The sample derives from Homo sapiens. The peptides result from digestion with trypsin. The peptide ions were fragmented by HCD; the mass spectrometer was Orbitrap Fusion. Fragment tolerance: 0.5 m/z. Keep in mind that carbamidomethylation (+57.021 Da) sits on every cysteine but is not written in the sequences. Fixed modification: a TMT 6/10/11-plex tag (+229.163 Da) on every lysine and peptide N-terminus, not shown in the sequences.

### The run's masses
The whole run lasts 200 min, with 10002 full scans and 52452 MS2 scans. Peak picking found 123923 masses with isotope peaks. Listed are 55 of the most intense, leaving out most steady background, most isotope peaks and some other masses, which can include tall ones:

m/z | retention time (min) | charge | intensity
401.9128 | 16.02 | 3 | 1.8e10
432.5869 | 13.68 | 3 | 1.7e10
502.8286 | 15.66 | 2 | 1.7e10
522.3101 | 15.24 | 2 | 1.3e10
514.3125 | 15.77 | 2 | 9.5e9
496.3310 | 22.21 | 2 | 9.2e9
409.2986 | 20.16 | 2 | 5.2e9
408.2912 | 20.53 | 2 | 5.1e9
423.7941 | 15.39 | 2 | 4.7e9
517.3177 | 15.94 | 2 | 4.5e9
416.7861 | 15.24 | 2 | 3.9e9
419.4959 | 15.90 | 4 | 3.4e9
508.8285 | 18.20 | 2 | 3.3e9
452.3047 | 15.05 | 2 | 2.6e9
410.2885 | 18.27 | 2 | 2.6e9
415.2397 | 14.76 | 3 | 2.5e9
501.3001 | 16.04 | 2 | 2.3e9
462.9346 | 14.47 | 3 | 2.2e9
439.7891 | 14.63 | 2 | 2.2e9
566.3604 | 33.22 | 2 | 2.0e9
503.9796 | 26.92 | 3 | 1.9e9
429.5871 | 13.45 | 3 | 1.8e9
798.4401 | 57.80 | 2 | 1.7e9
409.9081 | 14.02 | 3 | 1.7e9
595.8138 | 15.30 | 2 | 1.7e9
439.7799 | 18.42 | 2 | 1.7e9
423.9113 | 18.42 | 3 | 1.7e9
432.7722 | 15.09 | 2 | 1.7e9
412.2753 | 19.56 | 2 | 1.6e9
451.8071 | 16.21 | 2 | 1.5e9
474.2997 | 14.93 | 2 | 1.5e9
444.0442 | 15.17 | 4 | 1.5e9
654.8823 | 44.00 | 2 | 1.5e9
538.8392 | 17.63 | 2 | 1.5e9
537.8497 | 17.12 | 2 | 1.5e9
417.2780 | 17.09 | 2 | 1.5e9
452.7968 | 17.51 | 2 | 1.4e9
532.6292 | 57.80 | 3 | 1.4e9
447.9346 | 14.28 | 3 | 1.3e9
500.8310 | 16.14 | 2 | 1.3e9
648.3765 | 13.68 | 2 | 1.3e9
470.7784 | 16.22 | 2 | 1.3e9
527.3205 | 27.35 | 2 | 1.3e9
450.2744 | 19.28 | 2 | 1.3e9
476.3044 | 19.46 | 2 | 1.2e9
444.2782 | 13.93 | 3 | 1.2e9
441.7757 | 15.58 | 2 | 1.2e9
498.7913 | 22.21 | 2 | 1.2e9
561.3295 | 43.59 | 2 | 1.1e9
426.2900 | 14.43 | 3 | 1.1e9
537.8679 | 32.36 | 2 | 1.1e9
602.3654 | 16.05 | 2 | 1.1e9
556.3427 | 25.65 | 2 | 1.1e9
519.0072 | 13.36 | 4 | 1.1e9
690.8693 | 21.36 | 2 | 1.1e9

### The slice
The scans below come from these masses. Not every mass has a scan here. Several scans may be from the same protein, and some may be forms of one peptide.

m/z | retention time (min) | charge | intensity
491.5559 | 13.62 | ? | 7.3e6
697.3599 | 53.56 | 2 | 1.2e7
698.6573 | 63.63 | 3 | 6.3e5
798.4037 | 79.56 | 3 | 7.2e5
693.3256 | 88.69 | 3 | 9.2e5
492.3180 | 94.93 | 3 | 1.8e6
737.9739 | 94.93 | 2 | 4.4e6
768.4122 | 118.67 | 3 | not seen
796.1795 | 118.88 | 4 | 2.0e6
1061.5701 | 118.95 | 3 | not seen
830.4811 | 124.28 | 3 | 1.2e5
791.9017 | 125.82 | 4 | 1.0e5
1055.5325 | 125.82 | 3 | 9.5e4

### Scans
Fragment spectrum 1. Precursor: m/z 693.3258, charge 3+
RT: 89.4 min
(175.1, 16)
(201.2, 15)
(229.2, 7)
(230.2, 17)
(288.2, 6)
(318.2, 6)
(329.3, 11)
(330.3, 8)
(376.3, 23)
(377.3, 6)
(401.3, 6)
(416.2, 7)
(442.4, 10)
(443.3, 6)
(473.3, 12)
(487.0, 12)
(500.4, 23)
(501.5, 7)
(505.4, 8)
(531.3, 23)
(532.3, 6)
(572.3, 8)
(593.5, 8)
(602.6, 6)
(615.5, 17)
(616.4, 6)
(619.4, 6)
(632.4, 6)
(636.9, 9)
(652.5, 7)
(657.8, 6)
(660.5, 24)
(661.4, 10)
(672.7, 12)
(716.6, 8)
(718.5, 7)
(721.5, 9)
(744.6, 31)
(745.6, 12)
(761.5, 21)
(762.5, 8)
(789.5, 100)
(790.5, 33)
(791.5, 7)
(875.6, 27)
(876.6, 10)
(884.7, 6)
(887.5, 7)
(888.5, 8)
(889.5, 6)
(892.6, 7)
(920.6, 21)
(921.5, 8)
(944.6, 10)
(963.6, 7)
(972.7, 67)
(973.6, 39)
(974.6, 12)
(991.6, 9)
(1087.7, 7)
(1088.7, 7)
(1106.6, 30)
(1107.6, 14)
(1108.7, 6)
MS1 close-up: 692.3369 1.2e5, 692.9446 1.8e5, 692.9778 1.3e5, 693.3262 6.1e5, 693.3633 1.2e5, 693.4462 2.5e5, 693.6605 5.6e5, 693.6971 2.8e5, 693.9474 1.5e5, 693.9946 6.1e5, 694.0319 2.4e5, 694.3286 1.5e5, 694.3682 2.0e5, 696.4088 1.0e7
Labelled peaks:
175.1: y1
201.2: y3++
288.2: y2
401.3: y3
416.2: b2
487.0: y8++
500.4: y4
501.5: y4 isotope
531.3: b3
532.3: b3 isotope
593.5: b9-H2O++
602.6: b9++
615.5: y5
616.4: y5 isotope
660.5: b4
661.4: b4 isotope
744.6: y6
745.6: y6 isotope
761.5: a5
789.5: b5
790.5: b5 isotope
875.6: y7
876.6: y7 isotope
892.6: a6
920.6: b6
921.5: b6 isotope
963.6: a7
972.7: y8
973.6: y8 isotope
991.6: b7
1087.7: y9
1106.6: b8
1107.6: b8 isotope
Proposed peptide: GEDEEMADPMEDVIIR
Posterior probability: 99%

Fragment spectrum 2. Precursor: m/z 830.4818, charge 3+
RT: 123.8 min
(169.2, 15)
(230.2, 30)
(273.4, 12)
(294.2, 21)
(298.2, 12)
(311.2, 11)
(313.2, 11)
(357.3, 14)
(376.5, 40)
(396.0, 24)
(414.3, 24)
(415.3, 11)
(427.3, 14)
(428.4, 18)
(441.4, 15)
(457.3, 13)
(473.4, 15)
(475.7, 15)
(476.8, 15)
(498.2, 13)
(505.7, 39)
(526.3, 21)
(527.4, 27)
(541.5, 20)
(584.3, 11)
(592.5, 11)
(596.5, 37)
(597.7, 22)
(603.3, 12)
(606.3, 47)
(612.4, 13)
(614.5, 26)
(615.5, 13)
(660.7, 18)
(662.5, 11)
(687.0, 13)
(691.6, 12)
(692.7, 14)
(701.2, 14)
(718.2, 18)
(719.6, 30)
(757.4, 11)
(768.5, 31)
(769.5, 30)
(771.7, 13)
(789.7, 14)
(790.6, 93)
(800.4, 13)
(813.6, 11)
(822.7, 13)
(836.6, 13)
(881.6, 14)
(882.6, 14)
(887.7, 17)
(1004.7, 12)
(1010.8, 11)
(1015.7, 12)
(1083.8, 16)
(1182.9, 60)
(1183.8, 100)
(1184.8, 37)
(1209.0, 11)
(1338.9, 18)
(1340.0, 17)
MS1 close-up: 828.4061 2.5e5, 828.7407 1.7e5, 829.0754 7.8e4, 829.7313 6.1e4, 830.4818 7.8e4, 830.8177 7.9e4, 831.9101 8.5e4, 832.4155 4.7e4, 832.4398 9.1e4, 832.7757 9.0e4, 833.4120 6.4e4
Labelled peaks:
273.4: a1
414.3: b2
473.4: y4
527.4: b3
614.5: b4
615.5: b4 isotope
768.5: b6
881.6: b7
1182.9: y11
1209.0: b12
1338.9: y13
1340.0: y13 isotope
Proposed peptide: ALLSPGLAGAAGVPAEEAIVLANR
Posterior probability: 90%

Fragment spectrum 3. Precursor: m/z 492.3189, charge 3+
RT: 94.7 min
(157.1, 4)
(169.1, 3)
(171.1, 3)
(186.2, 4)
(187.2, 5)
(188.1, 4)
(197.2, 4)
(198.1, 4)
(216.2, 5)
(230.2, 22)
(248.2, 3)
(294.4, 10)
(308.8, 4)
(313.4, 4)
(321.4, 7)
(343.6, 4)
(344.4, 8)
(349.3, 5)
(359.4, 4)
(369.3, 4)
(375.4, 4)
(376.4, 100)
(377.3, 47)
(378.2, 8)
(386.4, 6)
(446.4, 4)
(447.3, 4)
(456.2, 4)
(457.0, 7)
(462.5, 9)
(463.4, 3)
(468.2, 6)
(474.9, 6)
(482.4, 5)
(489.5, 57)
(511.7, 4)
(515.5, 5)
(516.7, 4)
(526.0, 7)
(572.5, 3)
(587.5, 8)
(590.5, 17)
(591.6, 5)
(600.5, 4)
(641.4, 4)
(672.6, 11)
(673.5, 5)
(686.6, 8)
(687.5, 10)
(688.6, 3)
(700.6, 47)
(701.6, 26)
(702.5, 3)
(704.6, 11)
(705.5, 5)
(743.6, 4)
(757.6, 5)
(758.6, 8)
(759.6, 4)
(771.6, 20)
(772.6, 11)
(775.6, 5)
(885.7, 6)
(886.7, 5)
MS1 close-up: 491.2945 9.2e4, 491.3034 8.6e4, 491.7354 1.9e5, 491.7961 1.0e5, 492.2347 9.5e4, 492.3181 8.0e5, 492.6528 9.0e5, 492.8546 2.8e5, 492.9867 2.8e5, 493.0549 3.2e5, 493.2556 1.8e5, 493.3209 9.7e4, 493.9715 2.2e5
Labelled peaks:
294.4: b3++
349.3: a1
359.4: y1-NH3
376.4: y1
386.4: b5++
462.5: a2
489.5: y2
572.5: y3-H2O
587.5: b3
590.5: y3
591.6: y3 isotope
672.6: a4
687.5: y4-NH3
688.6: y4-NH3 isotope
700.6: b4
701.6: b4 isotope
704.6: y4
705.5: y4 isotope
758.6: y5-NH3
759.6: y5-NH3 isotope
771.6: b5
772.6: b5 isotope
775.6: y5
885.7: b6
Proposed peptide: FLPLANTLK
Posterior probability: 99%

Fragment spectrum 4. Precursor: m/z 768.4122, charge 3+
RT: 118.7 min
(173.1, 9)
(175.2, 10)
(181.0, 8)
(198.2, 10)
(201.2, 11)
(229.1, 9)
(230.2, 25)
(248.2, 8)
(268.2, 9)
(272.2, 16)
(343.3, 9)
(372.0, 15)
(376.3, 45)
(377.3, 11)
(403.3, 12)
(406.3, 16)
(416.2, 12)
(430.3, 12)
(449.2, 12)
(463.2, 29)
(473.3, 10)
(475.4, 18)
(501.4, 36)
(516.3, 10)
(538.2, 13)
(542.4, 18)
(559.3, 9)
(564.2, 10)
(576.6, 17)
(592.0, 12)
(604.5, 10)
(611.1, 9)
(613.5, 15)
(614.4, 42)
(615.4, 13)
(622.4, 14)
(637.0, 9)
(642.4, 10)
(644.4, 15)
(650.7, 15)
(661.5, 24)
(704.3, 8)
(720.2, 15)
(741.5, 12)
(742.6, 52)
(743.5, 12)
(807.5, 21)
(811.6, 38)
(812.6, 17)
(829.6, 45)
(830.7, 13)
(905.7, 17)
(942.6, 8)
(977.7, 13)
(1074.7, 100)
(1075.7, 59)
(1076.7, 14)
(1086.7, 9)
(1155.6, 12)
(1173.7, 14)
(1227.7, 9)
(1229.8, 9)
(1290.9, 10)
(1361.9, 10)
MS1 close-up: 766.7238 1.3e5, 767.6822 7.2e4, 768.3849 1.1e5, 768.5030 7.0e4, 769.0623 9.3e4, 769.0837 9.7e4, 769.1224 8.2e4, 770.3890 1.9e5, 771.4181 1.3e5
Labelled peaks:
175.2: y1
272.2: y2
430.3: b2
501.4: b3
516.3: y4
538.2: y9++
614.4: b4
637.0: y11-H2O++
644.4: y5
742.6: b5
743.5: b5 isotope
807.5: y6
811.6: b6-H2O
829.6: b6
942.6: b7
977.7: y8
1074.7: y9
1075.7: y9 isotope
1229.8: b10
1290.9: y11
1361.9: y12
Proposed peptide: AEALQSIATDPGLYQMLPR
Posterior probability: 99%

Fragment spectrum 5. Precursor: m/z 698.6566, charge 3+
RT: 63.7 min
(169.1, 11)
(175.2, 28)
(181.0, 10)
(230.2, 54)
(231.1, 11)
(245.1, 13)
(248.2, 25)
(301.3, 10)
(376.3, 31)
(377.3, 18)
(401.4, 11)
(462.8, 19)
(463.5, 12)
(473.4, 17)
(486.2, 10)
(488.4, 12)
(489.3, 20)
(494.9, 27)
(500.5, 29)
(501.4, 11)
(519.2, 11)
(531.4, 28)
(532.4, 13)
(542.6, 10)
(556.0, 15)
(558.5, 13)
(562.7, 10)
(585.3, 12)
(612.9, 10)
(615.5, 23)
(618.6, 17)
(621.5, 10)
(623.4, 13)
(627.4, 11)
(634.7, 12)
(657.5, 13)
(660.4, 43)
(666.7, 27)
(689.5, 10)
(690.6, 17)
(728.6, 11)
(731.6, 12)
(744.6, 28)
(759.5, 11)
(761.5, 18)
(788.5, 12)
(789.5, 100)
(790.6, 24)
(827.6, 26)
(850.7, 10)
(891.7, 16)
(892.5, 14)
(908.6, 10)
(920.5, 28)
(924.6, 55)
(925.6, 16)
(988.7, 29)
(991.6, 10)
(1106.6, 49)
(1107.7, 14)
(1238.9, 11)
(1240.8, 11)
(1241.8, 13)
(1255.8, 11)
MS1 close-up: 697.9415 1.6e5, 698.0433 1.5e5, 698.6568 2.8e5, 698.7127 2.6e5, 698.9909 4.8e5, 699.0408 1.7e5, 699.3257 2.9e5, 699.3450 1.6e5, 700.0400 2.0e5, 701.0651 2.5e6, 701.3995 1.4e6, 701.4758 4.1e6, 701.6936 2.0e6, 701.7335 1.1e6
Compared with scan 1, the neutral mass is about 15.99 Da heavier. Shared peaks include scan 1's b6, b7, b8, y1, y3, y4, y5 and y6. Shifted by that mass, divided by the ion's charge: that scan's y7 to 891.7, y8 to 988.7, y8++ to 494.9.
Labelled peaks:
175.2: y1
401.4: y3
494.9: y8++
500.5: y4
501.4: y4 isotope
531.4: b3
532.4: b3 isotope
615.5: y5
660.4: b4
731.6: b11-H2O++
744.6: y6
761.5: a5
789.5: b5
790.6: b5 isotope
891.7: y7
920.5: b6
988.7: y8
991.6: b7
1106.6: b8
1107.7: b8 isotope
Proposed peptide: GEDEEMADPM[+15.9949]EDVIIR
Posterior probability: 99%

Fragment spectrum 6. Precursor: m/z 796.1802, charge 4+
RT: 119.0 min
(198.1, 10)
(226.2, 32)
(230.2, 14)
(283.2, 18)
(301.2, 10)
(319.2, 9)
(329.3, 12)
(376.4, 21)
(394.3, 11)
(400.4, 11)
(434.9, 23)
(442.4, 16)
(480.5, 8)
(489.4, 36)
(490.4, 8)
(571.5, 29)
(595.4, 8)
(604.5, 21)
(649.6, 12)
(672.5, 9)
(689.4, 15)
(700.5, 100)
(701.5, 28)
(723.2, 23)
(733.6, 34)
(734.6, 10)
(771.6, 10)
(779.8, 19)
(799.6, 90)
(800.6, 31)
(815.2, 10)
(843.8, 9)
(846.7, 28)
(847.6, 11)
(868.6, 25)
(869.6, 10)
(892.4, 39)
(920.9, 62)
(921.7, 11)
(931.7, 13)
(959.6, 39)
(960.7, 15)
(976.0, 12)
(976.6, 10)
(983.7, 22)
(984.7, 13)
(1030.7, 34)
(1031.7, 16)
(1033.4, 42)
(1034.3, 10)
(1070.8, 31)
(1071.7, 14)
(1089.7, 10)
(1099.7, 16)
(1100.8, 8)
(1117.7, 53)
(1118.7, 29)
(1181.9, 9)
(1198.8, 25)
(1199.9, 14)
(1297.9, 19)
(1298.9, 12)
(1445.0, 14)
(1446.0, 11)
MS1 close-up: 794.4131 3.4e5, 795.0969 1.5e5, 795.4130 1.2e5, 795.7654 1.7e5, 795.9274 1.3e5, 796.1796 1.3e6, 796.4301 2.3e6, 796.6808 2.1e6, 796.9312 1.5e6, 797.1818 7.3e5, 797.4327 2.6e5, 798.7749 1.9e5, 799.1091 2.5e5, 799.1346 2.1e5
Labelled peaks:
329.3: b1
376.4: y1
442.4: b2
489.4: y2
490.4: y2 isotope
571.5: b3
595.4: y14+++
604.5: y3
649.6: y9++
672.5: a4
689.4: y17+++
700.5: b4
701.5: b4 isotope
723.2: y10++
733.6: y4
734.6: y4 isotope
771.6: a5
779.8: y11++
799.6: b5
800.6: b5 isotope
815.2: y12++
843.8: y13++
846.7: y5
847.6: y5 isotope
892.4: y14++
920.9: y15++
931.7: a6
959.6: b6
960.7: b6 isotope
983.7: y6
1030.7: b7
1031.7: b7 isotope
1033.4: y17++
1070.8: y7
1071.7: y7 isotope
1089.7: a8
1099.7: b8-H2O
1100.8: b8-H2O isotope
1117.7: b8
1118.7: b8 isotope
1198.8: y8
1199.9: y8 isotope
1297.9: y9
1298.9: y9 isotope
1445.0: y10
1446.0: y10 isotope
Proposed peptide: VLEEVCASPQGPGALFVQSHLEDLK
Posterior probability: 99%

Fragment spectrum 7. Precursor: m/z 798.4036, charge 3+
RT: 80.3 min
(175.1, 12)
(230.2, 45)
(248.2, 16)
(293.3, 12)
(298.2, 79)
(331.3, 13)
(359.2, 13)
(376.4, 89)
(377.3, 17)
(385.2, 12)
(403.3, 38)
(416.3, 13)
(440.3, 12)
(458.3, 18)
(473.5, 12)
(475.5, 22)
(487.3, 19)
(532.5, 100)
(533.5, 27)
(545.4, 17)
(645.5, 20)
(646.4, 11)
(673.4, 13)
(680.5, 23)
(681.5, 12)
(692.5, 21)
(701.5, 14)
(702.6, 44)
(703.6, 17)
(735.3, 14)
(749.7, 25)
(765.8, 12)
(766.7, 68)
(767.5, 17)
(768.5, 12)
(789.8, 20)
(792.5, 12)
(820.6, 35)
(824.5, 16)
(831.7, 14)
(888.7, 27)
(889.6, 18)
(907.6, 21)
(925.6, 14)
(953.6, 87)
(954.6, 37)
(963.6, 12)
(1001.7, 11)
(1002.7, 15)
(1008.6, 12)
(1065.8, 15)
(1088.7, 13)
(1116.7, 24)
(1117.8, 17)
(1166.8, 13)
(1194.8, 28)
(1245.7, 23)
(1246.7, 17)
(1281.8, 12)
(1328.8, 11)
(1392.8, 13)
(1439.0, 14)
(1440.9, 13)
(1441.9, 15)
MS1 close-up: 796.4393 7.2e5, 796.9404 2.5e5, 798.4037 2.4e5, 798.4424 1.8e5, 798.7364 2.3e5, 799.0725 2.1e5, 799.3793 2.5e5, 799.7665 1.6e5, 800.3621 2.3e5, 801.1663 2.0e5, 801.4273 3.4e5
Labelled peaks:
331.3: b1
376.4: y1
377.3: y1 isotope
475.5: y2
532.5: y3
533.5: y3 isotope
645.5: y4
680.5: b4
681.5: b4 isotope
702.6: y5
703.6: y5 isotope
792.5: precursor-H2O+++
824.5: b6
831.7: y6
888.7: y7
889.6: y7 isotope
953.6: b7
954.6: b7 isotope
1001.7: y8
1088.7: a8
1116.7: b8
1117.8: b8 isotope
1245.7: b9
1246.7: b9 isotope
1392.8: b10
1440.9: y11
Proposed peptide: TGYESGEYEM[+15.9949]LGEGLGVK
Posterior probability: 99%

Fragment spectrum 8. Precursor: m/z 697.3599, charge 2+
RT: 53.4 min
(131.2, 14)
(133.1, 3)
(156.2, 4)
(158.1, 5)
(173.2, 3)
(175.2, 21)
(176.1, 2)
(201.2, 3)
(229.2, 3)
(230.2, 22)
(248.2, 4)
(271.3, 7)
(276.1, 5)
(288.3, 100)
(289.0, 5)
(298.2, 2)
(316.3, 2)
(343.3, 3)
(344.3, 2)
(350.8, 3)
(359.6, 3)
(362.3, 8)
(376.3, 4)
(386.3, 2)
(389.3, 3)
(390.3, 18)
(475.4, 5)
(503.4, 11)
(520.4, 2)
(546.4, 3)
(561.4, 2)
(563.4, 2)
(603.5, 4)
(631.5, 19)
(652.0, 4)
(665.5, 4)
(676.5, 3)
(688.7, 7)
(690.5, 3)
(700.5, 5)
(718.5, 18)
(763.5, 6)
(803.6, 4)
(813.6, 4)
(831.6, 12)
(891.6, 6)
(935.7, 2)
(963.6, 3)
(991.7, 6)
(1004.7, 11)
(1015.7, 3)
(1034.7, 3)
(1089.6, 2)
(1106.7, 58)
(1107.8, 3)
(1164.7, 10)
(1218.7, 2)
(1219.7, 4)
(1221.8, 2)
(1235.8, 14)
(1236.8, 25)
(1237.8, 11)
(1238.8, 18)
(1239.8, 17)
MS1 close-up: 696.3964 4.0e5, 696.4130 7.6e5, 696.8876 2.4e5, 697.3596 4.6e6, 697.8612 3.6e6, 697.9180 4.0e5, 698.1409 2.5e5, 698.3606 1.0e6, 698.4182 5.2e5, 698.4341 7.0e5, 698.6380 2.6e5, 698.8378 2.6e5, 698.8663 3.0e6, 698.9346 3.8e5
Labelled peaks:
175.2: y1
271.3: y2-NH3
288.3: y2
362.3: a1
386.3: y3-NH3
390.3: b1
475.4: a2
503.4: b2
546.4: y4-NH3
563.4: y4
603.5: a3
631.5: b3
676.5: y5
690.5: a4
700.5: b4-H2O
718.5: b4
763.5: y6
803.6: a5
813.6: b5-H2O
831.6: b5
891.6: y7
963.6: a6
991.7: b6
1004.7: y8
1089.6: b7-NH3
1106.7: b7
1107.8: b7 isotope
1219.7: b8
Proposed peptide: CLQSLCDLR
Posterior probability: 99%

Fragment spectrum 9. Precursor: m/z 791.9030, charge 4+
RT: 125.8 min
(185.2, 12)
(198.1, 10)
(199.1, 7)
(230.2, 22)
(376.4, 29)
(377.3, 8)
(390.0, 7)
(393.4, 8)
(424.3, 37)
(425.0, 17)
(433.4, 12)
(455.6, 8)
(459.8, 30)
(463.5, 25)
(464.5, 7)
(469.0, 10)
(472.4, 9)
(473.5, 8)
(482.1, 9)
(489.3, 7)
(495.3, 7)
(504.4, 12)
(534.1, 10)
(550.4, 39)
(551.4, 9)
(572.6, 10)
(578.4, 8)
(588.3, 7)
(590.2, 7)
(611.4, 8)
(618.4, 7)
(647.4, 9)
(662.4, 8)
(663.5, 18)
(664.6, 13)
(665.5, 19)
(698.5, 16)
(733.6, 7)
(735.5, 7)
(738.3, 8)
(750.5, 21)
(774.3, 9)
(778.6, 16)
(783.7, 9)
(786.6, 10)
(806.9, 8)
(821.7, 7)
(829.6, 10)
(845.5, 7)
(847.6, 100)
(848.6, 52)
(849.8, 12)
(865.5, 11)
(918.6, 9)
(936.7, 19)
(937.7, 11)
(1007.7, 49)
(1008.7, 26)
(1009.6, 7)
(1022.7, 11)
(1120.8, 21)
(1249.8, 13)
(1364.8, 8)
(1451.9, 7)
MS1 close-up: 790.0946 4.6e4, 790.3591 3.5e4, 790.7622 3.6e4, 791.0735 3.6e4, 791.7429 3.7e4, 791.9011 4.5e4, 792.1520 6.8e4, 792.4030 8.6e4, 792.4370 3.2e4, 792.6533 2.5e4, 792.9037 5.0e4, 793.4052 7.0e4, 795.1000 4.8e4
Labelled peaks:
376.4: y1
377.3: y1 isotope
424.3: y6++
433.4: b6++
463.5: y2
464.5: y2 isotope
469.0: b7++
504.4: b8++
550.4: y3
551.4: y3 isotope
578.4: b3
663.5: y4
665.5: b4
733.6: y5-NH3
750.5: y5
778.6: b5
829.6: y6-H2O
847.6: y6
848.6: y6 isotope
865.5: b6
918.6: b7-H2O
936.7: b7
937.7: b7 isotope
1007.7: b8
1008.7: b8 isotope
1120.8: b9
1249.8: b10
1364.8: b11
1451.9: b12
Proposed peptide: NFSSISAALEDSQSSFSACVPSLSSK
Posterior probability: 99%

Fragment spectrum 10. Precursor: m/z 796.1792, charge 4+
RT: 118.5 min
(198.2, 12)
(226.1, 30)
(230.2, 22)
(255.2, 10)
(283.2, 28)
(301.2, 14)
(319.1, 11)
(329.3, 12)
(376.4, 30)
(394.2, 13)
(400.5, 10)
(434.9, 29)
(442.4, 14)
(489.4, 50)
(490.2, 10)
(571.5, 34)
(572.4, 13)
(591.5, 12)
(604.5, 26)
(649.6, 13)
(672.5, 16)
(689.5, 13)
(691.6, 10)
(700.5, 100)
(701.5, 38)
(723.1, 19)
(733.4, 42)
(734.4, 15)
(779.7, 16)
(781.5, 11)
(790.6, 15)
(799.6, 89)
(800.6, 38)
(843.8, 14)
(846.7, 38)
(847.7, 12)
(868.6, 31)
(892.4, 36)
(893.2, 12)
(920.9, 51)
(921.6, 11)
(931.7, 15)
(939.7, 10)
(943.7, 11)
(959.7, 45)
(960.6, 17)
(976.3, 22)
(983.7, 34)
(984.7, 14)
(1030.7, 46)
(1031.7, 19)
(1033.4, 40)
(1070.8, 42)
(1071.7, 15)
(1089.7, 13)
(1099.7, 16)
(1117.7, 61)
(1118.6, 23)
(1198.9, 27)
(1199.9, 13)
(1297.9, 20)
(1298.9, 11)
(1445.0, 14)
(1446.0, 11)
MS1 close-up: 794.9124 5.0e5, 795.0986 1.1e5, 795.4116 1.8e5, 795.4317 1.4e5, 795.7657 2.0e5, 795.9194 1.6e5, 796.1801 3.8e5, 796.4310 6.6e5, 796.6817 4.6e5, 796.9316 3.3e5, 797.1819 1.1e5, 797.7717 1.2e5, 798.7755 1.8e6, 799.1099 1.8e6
The same precursor as scan 6. The peaks in common include scan 6's y10, y10++, y11++, y13++, y14++, y15++, y17++ and y17+++.
Labelled peaks:
329.3: b1
376.4: y1
442.4: b2
489.4: y2
490.2: y2 isotope
571.5: b3
572.4: b3 isotope
604.5: y3
649.6: y9++
689.5: y17+++
700.5: b4
701.5: b4 isotope
723.1: y10++
733.4: y4
734.4: y4 isotope
779.7: y11++
781.5: b5-H2O
799.6: b5
800.6: b5 isotope
843.8: y13++
846.7: y5
847.7: y5 isotope
892.4: y14++
920.9: y15++
931.7: a6
959.7: b6
960.6: b6 isotope
983.7: y6
1030.7: b7
1031.7: b7 isotope
1033.4: y17++
1070.8: y7
1071.7: y7 isotope
1089.7: a8
1099.7: b8-H2O
1117.7: b8
1118.6: b8 isotope
1198.9: y8
1199.9: y8 isotope
1297.9: y9
1298.9: y9 isotope
1445.0: y10
1446.0: y10 isotope
Proposed peptide: VLEEVCASPQGPGALFVQSHLEDLK
Posterior probability: 99%

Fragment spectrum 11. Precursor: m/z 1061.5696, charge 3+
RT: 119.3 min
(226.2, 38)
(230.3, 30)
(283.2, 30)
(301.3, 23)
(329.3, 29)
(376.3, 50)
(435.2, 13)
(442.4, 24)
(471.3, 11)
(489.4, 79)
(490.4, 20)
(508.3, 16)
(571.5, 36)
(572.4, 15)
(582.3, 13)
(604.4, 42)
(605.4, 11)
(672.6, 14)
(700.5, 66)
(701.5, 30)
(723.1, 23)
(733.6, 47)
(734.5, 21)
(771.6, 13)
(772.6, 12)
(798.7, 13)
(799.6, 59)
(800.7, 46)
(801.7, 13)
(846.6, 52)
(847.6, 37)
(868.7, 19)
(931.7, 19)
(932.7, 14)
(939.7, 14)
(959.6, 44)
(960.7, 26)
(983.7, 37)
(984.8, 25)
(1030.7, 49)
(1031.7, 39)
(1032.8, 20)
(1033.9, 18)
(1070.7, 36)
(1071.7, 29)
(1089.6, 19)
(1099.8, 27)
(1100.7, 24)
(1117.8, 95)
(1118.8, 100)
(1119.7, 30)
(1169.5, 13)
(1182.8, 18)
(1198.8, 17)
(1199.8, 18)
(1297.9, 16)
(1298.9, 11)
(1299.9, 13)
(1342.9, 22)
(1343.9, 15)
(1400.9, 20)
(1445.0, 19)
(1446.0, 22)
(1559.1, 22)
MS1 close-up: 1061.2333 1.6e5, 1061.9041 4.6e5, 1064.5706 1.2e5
Labelled peaks:
301.3: a1
329.3: b1
376.3: y1
442.4: b2
489.4: y2
490.4: y2 isotope
571.5: b3
572.4: b3 isotope
604.4: y3
605.4: y3 isotope
672.6: a4
700.5: b4
701.5: b4 isotope
723.1: y10++
733.6: y4
734.5: y4 isotope
799.6: b5
846.6: y5
959.6: b6
960.7: b6 isotope
983.7: y6
1030.7: b7
1031.7: b7 isotope
1070.7: y7
1071.7: y7 isotope
1099.8: b8-H2O
1117.8: b8
1198.8: y8
1297.9: y9
1298.9: y9 isotope
1342.9: b10
1343.9: b10 isotope
1445.0: y10
Proposed peptide: VLEEVCASPQGPGALFVQSHLEDLK as its M+1 isotope
Posterior probability: 80%
Not ruled out: VLEEVCASPQ[+0.9840]GPGALFVQSHLEDLK (prob. 5%)

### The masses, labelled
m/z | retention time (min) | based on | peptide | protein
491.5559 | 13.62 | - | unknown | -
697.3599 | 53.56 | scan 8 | CLQSLCDLR | RRP12
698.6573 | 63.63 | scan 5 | GEDEEMADPM[+15.9949]EDVIIR | RRP12
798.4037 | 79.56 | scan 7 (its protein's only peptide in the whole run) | TGYESGEYEM[+15.9949]LGEGLGVK | DCTN2 (rests on one peptide)
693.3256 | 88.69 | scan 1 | GEDEEMADPMEDVIIR | RRP12
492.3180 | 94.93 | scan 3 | FLPLANTLK | RRP12
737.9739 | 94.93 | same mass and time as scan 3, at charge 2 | FLPLANTLK | RRP12
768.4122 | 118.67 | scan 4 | AEALQSIATDPGLYQMLPR | TAF6
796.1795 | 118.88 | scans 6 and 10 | VLEEVCASPQGPGALFVQSHLEDLK | RRP12
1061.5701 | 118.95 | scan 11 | VLEEVCASPQGPGALFVQSHLEDLK as its M+1 isotope (modification uncertain) | RRP12
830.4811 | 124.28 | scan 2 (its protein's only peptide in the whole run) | ALLSPGLAGAAGVPAEEAIVLANR | FREM2 (rests on one peptide)
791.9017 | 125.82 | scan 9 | NFSSISAALEDSQSSFSACVPSLSSK | COG2
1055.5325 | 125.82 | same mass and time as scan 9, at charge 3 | NFSSISAALEDSQSSFSACVPSLSSK | COG2

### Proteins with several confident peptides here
- Scans 1, 3, 5, 6, 8, 10 and 11: 4 peptides of RRP12-like protein (RRP12, Q5JTH9). These scans cover residues 512-520, 589-597, 794-818 and 1173-1188 of its 1297 residues.